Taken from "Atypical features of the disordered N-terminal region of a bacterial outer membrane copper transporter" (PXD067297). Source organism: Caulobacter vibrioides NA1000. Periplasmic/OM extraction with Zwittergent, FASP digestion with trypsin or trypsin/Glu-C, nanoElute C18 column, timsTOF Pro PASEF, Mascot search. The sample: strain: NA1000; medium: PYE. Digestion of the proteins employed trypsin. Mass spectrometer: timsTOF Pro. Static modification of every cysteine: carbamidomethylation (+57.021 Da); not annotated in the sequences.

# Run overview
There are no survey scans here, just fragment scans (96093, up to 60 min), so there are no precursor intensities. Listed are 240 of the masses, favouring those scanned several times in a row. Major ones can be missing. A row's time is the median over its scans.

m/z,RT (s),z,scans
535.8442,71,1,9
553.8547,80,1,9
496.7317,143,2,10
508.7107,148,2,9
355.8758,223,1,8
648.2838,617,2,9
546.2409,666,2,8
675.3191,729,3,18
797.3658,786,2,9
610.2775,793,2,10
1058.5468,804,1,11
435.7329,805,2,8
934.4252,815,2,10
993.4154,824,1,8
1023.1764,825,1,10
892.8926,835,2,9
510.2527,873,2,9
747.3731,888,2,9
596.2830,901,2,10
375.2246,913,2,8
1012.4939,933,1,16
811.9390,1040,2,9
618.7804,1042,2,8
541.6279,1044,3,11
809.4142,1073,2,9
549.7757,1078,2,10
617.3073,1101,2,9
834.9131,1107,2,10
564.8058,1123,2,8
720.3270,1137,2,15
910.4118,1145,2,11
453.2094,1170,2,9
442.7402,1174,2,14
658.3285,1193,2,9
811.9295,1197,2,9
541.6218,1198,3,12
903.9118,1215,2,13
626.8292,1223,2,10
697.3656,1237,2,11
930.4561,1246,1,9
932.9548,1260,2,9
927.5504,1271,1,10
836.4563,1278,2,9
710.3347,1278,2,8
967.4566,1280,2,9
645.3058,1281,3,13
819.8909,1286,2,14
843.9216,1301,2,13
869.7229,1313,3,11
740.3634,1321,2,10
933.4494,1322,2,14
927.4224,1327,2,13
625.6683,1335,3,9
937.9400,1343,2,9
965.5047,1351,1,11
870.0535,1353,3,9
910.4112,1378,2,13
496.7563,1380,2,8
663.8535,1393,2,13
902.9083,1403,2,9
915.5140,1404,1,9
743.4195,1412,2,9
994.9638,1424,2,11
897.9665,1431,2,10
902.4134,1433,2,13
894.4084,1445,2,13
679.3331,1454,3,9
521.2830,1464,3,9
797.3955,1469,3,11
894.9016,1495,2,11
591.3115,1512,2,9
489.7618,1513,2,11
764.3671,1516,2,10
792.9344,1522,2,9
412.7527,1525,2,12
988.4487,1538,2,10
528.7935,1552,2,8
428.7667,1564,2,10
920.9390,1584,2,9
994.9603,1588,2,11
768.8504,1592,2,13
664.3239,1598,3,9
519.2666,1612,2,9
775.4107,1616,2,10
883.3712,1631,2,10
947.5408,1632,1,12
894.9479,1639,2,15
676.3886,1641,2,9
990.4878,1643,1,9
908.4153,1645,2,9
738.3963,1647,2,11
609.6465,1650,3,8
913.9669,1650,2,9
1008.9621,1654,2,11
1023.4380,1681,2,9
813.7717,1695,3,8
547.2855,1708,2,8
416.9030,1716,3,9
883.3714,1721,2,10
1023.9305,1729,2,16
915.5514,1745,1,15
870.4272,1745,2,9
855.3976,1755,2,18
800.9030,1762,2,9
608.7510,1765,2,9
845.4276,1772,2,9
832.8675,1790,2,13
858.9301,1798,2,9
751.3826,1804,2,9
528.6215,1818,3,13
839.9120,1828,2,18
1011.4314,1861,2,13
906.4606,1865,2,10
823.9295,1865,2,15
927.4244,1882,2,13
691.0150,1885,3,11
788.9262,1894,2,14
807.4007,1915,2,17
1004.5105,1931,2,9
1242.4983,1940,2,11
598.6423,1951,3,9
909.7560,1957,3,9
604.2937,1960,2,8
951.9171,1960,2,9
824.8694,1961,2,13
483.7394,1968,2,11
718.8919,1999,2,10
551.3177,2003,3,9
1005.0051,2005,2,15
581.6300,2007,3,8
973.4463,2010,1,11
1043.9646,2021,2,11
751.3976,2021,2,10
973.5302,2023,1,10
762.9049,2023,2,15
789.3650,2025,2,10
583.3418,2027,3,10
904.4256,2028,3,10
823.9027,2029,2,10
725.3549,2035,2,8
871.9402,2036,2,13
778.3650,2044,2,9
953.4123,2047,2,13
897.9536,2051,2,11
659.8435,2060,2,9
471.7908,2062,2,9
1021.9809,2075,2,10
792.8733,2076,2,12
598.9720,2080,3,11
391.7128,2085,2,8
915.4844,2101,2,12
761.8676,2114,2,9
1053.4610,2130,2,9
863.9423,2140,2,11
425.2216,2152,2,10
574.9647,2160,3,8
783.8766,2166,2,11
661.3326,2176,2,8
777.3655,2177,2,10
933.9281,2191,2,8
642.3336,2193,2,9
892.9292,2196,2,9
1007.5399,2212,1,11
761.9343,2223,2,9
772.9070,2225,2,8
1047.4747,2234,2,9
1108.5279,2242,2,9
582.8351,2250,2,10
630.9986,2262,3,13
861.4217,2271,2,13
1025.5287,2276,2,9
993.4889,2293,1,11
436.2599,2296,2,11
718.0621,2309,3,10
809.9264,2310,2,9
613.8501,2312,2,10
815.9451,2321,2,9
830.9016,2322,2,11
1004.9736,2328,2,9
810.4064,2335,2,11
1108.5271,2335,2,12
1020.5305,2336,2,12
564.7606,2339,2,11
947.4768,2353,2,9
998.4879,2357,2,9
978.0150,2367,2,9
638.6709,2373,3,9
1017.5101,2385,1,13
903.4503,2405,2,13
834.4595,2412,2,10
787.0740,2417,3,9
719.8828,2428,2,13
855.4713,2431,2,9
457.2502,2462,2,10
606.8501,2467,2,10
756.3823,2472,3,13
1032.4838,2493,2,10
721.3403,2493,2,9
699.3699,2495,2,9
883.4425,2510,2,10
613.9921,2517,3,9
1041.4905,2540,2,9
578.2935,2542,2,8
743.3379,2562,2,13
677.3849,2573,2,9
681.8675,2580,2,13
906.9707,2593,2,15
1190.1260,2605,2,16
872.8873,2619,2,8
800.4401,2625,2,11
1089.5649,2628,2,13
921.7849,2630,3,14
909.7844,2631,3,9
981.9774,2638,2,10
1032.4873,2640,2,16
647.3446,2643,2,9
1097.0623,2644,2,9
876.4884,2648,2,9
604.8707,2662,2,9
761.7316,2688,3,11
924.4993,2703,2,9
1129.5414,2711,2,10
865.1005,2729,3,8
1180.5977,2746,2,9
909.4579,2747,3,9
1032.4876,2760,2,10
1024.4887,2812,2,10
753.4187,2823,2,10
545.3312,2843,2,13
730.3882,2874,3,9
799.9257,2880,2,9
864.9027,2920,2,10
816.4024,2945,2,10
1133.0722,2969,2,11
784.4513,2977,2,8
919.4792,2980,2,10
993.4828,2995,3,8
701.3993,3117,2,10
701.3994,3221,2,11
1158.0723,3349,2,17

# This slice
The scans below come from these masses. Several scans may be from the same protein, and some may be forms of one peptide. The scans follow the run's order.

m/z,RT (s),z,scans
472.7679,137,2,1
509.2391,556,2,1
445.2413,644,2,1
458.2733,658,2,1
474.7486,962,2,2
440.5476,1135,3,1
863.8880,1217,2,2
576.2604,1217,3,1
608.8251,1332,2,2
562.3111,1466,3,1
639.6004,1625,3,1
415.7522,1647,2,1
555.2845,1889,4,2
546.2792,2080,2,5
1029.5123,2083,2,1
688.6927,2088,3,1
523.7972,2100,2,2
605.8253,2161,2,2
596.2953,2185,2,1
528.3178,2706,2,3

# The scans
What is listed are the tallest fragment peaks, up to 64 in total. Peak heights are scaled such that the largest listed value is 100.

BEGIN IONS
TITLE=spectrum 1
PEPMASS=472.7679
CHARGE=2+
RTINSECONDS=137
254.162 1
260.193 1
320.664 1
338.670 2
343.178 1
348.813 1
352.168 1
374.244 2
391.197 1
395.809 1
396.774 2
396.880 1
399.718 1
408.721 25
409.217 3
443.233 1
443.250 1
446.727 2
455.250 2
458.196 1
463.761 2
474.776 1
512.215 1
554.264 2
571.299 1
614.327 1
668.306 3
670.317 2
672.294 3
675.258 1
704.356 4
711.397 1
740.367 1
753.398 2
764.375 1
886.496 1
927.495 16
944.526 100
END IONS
Peak annotations: [(374.244, "y3+"), (571.299, "b4+"), (343.178, "b5++"), (399.718, "b6++"), (614.327, "y5-H2O+"), (463.761, "precursor-H2O++")]
Call: RREENLK (0.90)
Source protein: TonB-dependent receptor (CC_0335, Q9AB96)

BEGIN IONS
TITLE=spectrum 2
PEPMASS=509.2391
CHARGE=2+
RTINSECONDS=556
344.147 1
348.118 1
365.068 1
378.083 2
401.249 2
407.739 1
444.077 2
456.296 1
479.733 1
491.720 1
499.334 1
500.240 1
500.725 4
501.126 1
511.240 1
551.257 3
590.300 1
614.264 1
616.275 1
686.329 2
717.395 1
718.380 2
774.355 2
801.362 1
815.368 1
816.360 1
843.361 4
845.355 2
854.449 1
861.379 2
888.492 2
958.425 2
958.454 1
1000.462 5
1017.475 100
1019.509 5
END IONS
Peak annotations: [(774.355, "y6+"), (861.379, "y7+"), (551.257, "b5+"), (843.361, "b7+"), (815.368, "a7+"), (500.240, "precursor-H2O++"), (500.725, "precursor-NH3++"), (1017.475, "precursor+")]
Call: RSGSYYER (0.90)
Source protein: Uncharacterized protein (CCNA_03119, A0A0H3CBG2)

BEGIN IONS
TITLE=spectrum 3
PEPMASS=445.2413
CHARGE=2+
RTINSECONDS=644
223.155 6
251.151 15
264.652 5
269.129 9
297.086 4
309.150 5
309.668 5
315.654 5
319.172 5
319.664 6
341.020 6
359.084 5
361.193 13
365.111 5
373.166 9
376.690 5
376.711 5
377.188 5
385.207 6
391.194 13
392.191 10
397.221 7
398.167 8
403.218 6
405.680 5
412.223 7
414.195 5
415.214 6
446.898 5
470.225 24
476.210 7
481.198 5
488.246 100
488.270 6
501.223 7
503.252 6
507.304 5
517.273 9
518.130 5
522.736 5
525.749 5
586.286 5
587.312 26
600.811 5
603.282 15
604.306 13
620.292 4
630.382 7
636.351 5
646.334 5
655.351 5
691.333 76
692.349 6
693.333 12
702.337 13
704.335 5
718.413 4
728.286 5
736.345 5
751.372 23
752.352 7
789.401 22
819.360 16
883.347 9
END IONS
Peak annotations: [(517.273, "y5+"), (604.306, "y6+"), (691.333, "y7+"), (586.286, "y6-H2O+"), (470.225, "b5-H2O+")]
Call: VVSSDGAVR (0.90)
Source protein: Toxin protein module HipA (CCNA_00482, A0A0H3C5Z1)

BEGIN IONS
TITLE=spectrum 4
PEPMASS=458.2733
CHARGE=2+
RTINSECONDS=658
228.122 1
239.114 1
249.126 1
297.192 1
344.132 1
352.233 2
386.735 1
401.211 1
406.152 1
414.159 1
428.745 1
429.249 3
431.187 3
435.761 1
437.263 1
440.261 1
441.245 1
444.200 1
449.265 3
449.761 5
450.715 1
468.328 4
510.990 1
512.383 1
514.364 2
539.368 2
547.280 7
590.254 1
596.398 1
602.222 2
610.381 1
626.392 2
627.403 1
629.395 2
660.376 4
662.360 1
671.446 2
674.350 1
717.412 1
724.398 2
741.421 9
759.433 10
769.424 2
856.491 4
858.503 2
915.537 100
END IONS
Peak annotations: [(547.280, "y5+"), (660.376, "y6+"), (759.433, "y7+"), (468.328, "b4+"), (539.368, "b5+"), (626.392, "b6+"), (741.421, "b7+"), (431.187, "y4-NH3+"), (352.233, "b3-NH3+"), (724.398, "b7-NH3+"), (449.265, "precursor-H2O++"), (449.761, "precursor-NH3++"), (915.537, "precursor+")]
Call: RVIVASDR (0.99)
Source protein: Putative phosphoribosylaminoimidazole-succinocarboxamide synthase 2 (purC2, Q9A3G2)

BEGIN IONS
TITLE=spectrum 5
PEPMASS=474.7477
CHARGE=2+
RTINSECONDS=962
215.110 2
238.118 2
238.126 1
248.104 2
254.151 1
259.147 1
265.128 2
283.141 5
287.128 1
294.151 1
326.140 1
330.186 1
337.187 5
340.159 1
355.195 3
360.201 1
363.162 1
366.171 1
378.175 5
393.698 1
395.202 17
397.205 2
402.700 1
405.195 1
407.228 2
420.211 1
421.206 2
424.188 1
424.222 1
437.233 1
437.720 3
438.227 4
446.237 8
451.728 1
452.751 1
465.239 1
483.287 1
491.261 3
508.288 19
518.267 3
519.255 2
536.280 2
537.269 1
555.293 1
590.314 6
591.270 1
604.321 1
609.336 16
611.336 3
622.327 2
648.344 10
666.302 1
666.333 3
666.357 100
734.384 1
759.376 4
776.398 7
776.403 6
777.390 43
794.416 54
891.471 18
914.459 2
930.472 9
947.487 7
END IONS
Peak annotations: [(395.202, "y3+"), (508.288, "y4+"), (609.336, "y5+"), (666.357, "y6+"), (794.416, "y7+"), (891.471, "y8+"), (446.237, "y8++"), (283.141, "b3+"), (340.159, "b4+"), (378.175, "y3-NH3+"), (491.261, "y4-NH3+"), (648.344, "y6-H2O+"), (776.403, "y7-H2O+"), (777.390, "y7-NH3+"), (437.233, "y8-H2O++"), (265.128, "b3-H2O+"), (536.280, "b6-H2O+"), (537.269, "b6-NH3+")]
Call: GPQGTLYGR (0.99)
Source protein: TonB-dependent receptor (CC_0335, Q9AB96)

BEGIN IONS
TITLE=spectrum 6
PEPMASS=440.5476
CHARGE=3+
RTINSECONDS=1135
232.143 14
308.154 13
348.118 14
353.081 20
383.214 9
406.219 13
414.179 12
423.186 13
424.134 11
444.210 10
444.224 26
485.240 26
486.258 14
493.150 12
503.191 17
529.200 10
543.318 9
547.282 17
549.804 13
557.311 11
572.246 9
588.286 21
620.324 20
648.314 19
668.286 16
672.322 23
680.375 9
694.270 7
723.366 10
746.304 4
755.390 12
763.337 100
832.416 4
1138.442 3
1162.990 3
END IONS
Peak annotations: [(232.143, "y2+"), (444.224, "y4+"), (557.311, "y5+"), (672.322, "y6+"), (485.240, "b4+"), (648.314, "b5+"), (763.337, "b6+"), (746.304, "b6-NH3+")]
Call: VRDNYDLPDGR (0.99)
Source protein: Putative phosphoribosylaminoimidazole-succinocarboxamide synthase 2 (purC2, Q9A3G2)

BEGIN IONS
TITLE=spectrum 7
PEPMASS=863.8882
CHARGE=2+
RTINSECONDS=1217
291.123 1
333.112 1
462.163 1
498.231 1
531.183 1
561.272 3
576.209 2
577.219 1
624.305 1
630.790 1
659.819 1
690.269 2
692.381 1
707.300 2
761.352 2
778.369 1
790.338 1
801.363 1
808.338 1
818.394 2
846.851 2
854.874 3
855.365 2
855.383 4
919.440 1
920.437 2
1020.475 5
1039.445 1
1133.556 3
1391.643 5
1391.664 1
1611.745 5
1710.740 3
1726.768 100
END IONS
Peak annotations: [(561.272, "y4+"), (761.352, "y6+"), (818.394, "y7+"), (919.440, "y8+"), (1020.475, "y9+"), (1133.556, "y10+"), (624.305, "y11++"), (1391.664, "y13+"), (1611.745, "y15+"), (707.300, "b7+"), (808.338, "b8+"), (801.363, "y7-NH3+"), (462.163, "b5-H2O+"), (576.209, "b6-H2O+"), (690.269, "b7-NH3+"), (790.338, "b8-H2O+"), (854.874, "precursor-H2O++"), (855.365, "precursor-NH3++"), (1726.768, "precursor+"), (855.383, "precursor-H2O++ M+1")]
Call: DGYGSNLTTGAEHYNK (0.99)
Source protein: TonB-dependent receptor (CC_0335, Q9AB96)

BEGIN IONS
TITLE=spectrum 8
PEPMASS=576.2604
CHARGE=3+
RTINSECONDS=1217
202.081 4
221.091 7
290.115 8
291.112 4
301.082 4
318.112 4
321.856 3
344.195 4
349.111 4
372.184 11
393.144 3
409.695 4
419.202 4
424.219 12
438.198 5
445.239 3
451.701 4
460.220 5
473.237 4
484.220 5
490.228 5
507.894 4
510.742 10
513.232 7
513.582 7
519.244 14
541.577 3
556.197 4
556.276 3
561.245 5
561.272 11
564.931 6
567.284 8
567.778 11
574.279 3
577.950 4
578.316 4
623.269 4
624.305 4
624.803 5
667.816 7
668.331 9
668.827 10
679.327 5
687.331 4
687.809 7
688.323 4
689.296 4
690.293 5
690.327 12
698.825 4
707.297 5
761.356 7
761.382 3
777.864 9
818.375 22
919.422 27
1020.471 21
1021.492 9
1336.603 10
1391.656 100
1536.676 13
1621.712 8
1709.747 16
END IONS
The same neutral mass as scan 7, at another charge and at about the same time. Shared peaks include that scan's b7+, y4+, y6+, y7+, y8+, y9+, y11++ and y13+.
Peak annotations: [(424.219, "y3+"), (561.272, "y4+"), (690.327, "y5+"), (761.356, "y6+"), (818.375, "y7+"), (409.695, "y7++"), (919.422, "y8+"), (460.220, "y8++"), (1020.471, "y9+"), (510.742, "y9++"), (567.284, "y10++"), (624.305, "y11++"), (667.816, "y12++"), (1391.656, "y13+"), (777.864, "y14++"), (393.144, "b4+"), (707.297, "b7+"), (372.184, "y6-H2O++"), (451.701, "y8-NH3++"), (687.331, "y13-H2O++"), (687.809, "y13-NH3++"), (318.112, "b3-H2O+"), (689.296, "b7-H2O+"), (202.081, "internal SN"), (221.091, "internal GY"), (624.803, "y11++ M+1")]
Call: DGYGSNLTTGAEHYNK (0.99)
Source protein: TonB-dependent receptor (CC_0335, Q9AB96)

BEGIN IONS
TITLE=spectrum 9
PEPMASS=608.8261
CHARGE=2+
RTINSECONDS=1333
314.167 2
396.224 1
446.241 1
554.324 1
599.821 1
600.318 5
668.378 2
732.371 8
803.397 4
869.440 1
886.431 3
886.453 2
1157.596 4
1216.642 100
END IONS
Peak annotations: [(446.241, "y4+"), (886.431, "b8+"), (599.821, "precursor-H2O++"), (600.318, "precursor-NH3++"), (1216.642, "precursor+")]
Call: RPFLAGEDGVR (0.60)
Source protein: Toxin protein module HipA (CCNA_00482, A0A0H3C5Z1), if the peptide is right

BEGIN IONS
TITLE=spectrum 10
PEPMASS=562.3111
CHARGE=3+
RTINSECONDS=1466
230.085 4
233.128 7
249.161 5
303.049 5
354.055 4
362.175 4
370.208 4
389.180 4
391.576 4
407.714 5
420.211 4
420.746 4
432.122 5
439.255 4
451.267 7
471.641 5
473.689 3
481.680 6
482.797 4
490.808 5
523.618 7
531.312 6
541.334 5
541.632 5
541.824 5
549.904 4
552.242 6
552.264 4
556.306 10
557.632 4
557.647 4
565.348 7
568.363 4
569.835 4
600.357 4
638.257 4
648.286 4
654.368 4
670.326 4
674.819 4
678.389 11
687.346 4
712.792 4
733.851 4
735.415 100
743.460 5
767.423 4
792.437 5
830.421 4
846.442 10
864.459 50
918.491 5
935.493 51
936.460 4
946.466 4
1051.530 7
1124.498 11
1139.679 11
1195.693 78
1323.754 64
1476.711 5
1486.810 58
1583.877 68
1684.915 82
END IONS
Peak annotations: [(490.808, "y8++"), (541.334, "y9++"), (569.835, "y10++"), (1195.693, "y11+"), (1323.754, "y12+"), (1486.810, "y13+"), (1583.877, "y14+"), (792.437, "y14++"), (362.175, "b3+"), (556.306, "precursor-H2O+++"), (1684.915, "precursor+")]
Call: TPYQGGTPRPILQTR (0.95)
Source protein: TonB-dependent receptor (CC_0335, Q9AB96)
Another precursor seems to contribute: ADAEGNLIYR [z=2] - y3+ 451.267, y6+ 735.415, y7+ 864.459, y8+ 935.493

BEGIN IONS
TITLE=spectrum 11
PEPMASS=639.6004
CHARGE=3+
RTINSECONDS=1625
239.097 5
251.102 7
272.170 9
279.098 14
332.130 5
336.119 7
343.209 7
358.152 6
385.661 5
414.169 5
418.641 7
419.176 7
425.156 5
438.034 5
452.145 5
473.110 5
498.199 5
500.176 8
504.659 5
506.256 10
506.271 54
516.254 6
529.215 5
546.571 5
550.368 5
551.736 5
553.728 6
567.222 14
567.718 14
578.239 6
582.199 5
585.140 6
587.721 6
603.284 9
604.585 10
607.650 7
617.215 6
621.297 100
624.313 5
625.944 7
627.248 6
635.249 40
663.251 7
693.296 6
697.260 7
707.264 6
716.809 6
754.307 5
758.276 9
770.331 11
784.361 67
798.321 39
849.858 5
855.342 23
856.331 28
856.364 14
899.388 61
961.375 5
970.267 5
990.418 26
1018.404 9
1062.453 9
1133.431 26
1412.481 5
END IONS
Peak annotations: [(272.170, "y2+"), (343.209, "y3+"), (506.271, "y4+"), (621.297, "y5+"), (784.361, "y6+"), (899.388, "y7+"), (1062.453, "y8+"), (358.152, "b3+"), (578.239, "b5+"), (635.249, "b6+"), (798.321, "b7+"), (855.342, "b8+"), (1018.404, "b9+"), (1133.431, "b10+"), (567.222, "b10++"), (603.284, "y5-H2O+"), (697.260, "b12-H2O++"), (251.102, "internal YD-CO"), (279.098, "internal YD"), (336.119, "internal GYD"), (567.718, "b10++ M+1")]
Call: YGHGYGYGYDYDYAPR (0.99)
Source protein: Uncharacterized protein (CCNA_03119, A0A0H3CBG2)

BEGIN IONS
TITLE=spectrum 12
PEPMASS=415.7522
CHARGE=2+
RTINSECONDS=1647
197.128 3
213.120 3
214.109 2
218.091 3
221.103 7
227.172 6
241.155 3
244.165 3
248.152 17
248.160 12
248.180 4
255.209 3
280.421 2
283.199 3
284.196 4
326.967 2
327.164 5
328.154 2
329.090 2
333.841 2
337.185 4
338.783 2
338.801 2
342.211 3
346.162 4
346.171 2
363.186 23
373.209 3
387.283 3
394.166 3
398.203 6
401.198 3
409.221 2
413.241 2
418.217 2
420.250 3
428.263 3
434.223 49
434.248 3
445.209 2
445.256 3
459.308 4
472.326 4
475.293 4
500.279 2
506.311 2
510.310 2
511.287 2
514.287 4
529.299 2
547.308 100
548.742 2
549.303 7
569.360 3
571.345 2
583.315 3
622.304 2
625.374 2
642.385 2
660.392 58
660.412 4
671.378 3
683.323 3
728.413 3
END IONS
Peak annotations: [(248.160, "y2+"), (363.186, "y3+"), (434.223, "y4+"), (547.308, "y5+"), (660.392, "y6+"), (284.196, "b3+"), (346.162, "y3-NH3+"), (529.299, "y5-H2O+"), (642.385, "y6-H2O+"), (413.241, "internal ILAD")]
Call: GLILADTK (0.99)
Source protein: Putative phosphoribosylaminoimidazole-succinocarboxamide synthase 2 (purC2, Q9A3G2)

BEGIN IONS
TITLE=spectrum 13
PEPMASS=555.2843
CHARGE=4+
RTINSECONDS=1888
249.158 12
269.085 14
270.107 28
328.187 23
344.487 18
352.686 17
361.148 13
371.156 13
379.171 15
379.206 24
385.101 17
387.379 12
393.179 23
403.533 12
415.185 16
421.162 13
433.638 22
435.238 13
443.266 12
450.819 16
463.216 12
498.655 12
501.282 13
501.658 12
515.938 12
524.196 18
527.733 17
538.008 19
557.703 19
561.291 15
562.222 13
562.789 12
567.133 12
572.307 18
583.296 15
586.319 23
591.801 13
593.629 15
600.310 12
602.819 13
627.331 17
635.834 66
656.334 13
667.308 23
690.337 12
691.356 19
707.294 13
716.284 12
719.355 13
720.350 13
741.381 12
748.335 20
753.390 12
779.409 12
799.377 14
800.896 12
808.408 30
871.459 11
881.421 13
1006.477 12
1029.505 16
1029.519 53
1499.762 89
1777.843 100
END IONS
Peak annotations: [(379.206, "y3+"), (1029.519, "y9+"), (600.310, "y11++"), (635.834, "y12++"), (1499.762, "y14+"), (1777.843, "y16+"), (328.187, "b3+"), (719.355, "b6+"), (562.789, "y10-H2O++"), (591.801, "y11-NH3++"), (627.331, "y12-NH3++"), (691.356, "y13-NH3++"), (741.381, "y14-H2O++"), (799.377, "y15-NH3++"), (586.319, "b5-H2O+")]
Call: VLDIYDTQAGLGDKNHVMTK (0.90)
Source protein: TonB-dependent receptor (CC_0335, Q9AB96)

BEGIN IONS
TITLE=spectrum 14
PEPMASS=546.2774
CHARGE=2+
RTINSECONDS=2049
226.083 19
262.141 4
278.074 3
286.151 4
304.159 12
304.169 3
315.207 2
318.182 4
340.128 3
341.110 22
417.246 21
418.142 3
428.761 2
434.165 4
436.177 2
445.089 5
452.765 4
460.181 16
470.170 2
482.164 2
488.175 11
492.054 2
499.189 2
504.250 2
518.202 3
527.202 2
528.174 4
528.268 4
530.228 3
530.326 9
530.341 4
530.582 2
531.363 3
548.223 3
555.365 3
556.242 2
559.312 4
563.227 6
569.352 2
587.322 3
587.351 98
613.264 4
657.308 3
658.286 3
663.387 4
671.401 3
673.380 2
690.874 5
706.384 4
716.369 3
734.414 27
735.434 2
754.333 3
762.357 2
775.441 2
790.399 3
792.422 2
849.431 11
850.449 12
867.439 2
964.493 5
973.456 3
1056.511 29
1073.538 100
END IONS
Peak annotations: [(304.159, "y2+"), (417.246, "y3+"), (530.326, "y4+"), (587.351, "y5+"), (734.414, "y6+"), (849.431, "y7+"), (286.151, "y2-H2O+"), (226.083, "b2-NH3+"), (340.128, "b3-H2O+"), (341.110, "b3-NH3+"), (488.175, "b4-NH3+"), (657.308, "b6-H2O+"), (658.286, "b6-NH3+"), (434.165, "internal NDFG")]
Call: QNDFGLLER (0.99)
Source protein: Toxin protein module HipA (CCNA_00482, A0A0H3C5Z1)

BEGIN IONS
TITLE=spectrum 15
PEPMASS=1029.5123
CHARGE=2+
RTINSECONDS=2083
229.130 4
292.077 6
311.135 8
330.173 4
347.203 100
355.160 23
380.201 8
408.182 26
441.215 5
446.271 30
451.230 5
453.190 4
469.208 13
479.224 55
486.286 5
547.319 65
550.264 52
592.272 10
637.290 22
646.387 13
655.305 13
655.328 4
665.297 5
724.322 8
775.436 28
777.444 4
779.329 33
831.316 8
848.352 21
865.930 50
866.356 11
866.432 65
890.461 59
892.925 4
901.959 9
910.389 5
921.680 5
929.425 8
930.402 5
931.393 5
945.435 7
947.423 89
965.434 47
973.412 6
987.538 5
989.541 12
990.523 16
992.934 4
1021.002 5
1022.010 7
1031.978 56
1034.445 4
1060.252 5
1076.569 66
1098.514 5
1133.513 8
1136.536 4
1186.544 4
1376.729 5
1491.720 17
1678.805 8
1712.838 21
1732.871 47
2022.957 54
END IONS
Peak annotations: [(347.203, "y3+"), (446.271, "y4+"), (547.319, "y5+"), (646.387, "y6+"), (775.436, "y7+"), (890.461, "y8+"), (1076.569, "y10+"), (1491.720, "y14+"), (865.930, "y17++"), (330.173, "y3-NH3+"), (1712.838, "y17-H2O+"), (892.925, "y18-NH3++"), (311.135, "b3-NH3+"), (408.182, "b4-NH3+"), (479.224, "b5-NH3+"), (550.264, "b6-NH3+"), (665.297, "b7-NH3+"), (779.329, "b8-NH3+"), (866.356, "b9-NH3+"), (965.434, "b10-NH3+"), (229.130, "a2+"), (1021.002, "precursor-NH3++"), (355.160, "internal PAAD"), (866.432, "y17++ M+1")]
Call: QQAPAADNSVSVDEVTVTAR (0.99)
Source protein: TonB-dependent receptor (CC_0335, Q9AB96)

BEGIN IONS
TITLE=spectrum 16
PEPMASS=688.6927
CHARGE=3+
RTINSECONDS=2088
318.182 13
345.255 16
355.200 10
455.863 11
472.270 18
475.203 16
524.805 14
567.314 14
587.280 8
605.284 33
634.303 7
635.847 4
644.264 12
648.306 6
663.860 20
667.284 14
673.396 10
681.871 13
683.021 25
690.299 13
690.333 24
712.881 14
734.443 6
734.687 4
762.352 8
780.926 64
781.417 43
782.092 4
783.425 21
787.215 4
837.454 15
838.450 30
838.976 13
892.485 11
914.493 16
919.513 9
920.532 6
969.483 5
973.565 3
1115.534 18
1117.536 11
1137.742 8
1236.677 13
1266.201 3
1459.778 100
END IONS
Peak annotations: [(345.255, "y3+"), (919.513, "y8+"), (567.314, "y10++"), (681.871, "y12++"), (1459.778, "y13+"), (780.926, "y14++"), (837.454, "y15++"), (605.284, "b6+"), (587.280, "b6-H2O+"), (683.021, "precursor-NH3+++"), (355.200, "internal KPE")]
Call: GDAFITPQTVN(+0.98)GYKPEVVK (0.80)
Source protein: TonB-dependent receptor (CC_0335, Q9AB96), if the peptide is right

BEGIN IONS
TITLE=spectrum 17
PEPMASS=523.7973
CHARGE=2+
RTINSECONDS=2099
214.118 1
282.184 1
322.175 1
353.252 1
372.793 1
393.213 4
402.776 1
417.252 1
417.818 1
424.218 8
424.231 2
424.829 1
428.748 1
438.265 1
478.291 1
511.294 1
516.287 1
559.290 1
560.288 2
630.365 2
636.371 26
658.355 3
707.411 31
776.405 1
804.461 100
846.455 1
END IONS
Peak annotations: [(424.218, "y4+"), (636.371, "y6+"), (707.411, "y7+"), (804.461, "y8+"), (322.175, "b3-H2O+"), (393.213, "b4-H2O+"), (214.118, "internal VGG")]
Call: ELPALVGGYK (0.90)
Source protein: TonB-dependent receptor (CC_0335, Q9AB96)

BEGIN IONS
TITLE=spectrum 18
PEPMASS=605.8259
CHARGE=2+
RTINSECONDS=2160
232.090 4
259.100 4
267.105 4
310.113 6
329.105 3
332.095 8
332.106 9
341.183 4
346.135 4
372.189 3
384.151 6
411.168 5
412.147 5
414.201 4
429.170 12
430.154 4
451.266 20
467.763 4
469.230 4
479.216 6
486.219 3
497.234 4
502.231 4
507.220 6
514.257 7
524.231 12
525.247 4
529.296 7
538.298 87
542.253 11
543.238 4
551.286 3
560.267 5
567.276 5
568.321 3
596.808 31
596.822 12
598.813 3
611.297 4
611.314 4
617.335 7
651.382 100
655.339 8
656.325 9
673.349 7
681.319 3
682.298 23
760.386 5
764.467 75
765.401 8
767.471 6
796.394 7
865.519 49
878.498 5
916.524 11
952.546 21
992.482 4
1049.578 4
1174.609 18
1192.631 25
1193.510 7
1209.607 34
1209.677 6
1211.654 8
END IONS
Peak annotations: [(451.266, "y3+"), (538.298, "y4+"), (651.382, "y5+"), (764.467, "y6+"), (865.519, "y7+"), (952.546, "y8+"), (259.100, "b3+"), (346.135, "b4+"), (560.267, "b6+"), (673.349, "b7+"), (760.386, "b8+"), (429.170, "b5-H2O+"), (430.154, "b5-NH3+"), (542.253, "b6-H2O+"), (543.238, "b6-NH3+"), (655.339, "b7-H2O+"), (656.325, "b7-NH3+"), (596.822, "precursor-H2O++")]
Call: GSNSTLISYIR (0.99)
Source protein: TonB-dependent receptor (CC_0335, Q9AB96)

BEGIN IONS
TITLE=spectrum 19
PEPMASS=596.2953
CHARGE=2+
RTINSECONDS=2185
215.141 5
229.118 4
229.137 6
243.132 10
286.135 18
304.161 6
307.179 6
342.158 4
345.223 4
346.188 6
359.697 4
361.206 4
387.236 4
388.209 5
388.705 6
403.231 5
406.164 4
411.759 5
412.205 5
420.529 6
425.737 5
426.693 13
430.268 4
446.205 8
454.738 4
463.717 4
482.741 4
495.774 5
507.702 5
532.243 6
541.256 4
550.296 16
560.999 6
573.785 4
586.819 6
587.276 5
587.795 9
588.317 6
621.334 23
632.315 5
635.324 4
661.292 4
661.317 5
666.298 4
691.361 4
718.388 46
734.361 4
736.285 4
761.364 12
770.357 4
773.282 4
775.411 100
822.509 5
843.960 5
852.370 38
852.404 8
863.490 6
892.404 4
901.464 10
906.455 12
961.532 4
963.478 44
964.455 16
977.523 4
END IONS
Peak annotations: [(304.161, "y2+"), (403.231, "y3+"), (550.296, "y4+"), (621.334, "y5+"), (718.388, "y6+"), (359.697, "y6++"), (775.411, "y7+"), (388.209, "y7++"), (906.455, "y8+"), (963.478, "y9+"), (229.118, "b2+"), (286.135, "b3+")]
Call: DIGMGPAFVER (0.99)
Source protein: Toxin protein module HipA (CCNA_00482, A0A0H3C5Z1)

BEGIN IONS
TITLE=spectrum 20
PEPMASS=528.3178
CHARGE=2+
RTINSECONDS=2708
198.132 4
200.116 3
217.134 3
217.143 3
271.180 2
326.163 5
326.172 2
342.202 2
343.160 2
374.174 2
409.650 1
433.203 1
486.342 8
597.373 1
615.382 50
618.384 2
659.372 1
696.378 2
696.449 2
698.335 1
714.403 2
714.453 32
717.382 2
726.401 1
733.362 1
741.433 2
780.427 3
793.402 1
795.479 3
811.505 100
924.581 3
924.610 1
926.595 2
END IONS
Peak annotations: [(486.342, "y4+"), (615.382, "y5+"), (714.453, "y6+"), (811.505, "y7+"), (924.581, "y8+"), (597.373, "y5-H2O+"), (696.449, "y6-H2O+"), (217.134, "a2+"), (326.172, "internal PVE"), (342.202, "internal VEL")]
Call: MLPVELVVR (0.99)
Source protein: Putative phosphoribosylaminoimidazole-succinocarboxamide synthase 2 (purC2, Q9A3G2)

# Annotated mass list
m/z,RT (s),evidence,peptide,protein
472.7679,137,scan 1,RREENLK,TonB-dependent receptor (Q9AB96)
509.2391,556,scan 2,RSGSYYER,Uncharacterized protein (A0A0H3CBG2)
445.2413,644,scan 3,VVSSDGAVR,Toxin protein module HipA (A0A0H3C5Z1)
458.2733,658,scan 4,RVIVASDR,purC2
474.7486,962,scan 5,GPQGTLYGR,TonB-dependent receptor (Q9AB96)
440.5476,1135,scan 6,VRDNYDLPDGR,purC2
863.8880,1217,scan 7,DGYGSNLTTGAEHYNK,TonB-dependent receptor (Q9AB96)
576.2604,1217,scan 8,DGYGSNLTTGAEHYNK,TonB-dependent receptor (Q9AB96)
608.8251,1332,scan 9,RPFLAGEDGVR (uncertain),"Toxin protein module HipA (A0A0H3C5Z1), if the peptide is right"
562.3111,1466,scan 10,TPYQGGTPRPILQTR,TonB-dependent receptor (Q9AB96)
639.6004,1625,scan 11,YGHGYGYGYDYDYAPR,Uncharacterized protein (A0A0H3CBG2)
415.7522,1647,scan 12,GLILADTK,purC2
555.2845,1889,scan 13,VLDIYDTQAGLGDKNHVMTK,TonB-dependent receptor (Q9AB96)
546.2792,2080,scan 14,QNDFGLLER,Toxin protein module HipA (A0A0H3C5Z1)
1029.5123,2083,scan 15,QQAPAADNSVSVDEVTVTAR,TonB-dependent receptor (Q9AB96)
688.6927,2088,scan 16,GDAFITPQTVN(+0.98)GYKPEVVK (uncertain),"TonB-dependent receptor (Q9AB96), if the peptide is right"
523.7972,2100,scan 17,ELPALVGGYK,TonB-dependent receptor (Q9AB96)
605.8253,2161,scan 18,GSNSTLISYIR,TonB-dependent receptor (Q9AB96)
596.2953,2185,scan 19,DIGMGPAFVER,Toxin protein module HipA (A0A0H3C5Z1)
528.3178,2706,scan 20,MLPVELVVR,purC2

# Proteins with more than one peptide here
- Scans 1, 5, 7, 8, 10, 13, 15, 17 and 18: 8 peptides of TonB-dependent receptor (CC_0335, Q9AB96). These scans cover residues 103-129, 168-178, 223-231, 289-304, 342-371 and 517-531 of its 824 residues. Scan 16 may belong here too.
- Scans 2 and 11: 2 peptides of Uncharacterized protein (CCNA_03119, A0A0H3CBG2). These scans cover residues 89-104 and 121-128 of its 132 residues.
- Scans 3, 14 and 19: 3 peptides of Toxin protein module HipA (CCNA_00482, A0A0H3C5Z1). These scans cover residues 86-94, 231-239 and 361-371 of its 423 residues. Scan 9 may belong here too.
- Scans 4, 6, 12 and 20: 4 peptides of Putative phosphoribosylaminoimidazole-succinocarboxamide synthase 2 (purC2, Q9A3G2). These scans cover residues 25-43, 96-104 and 199-206 of its 320 residues.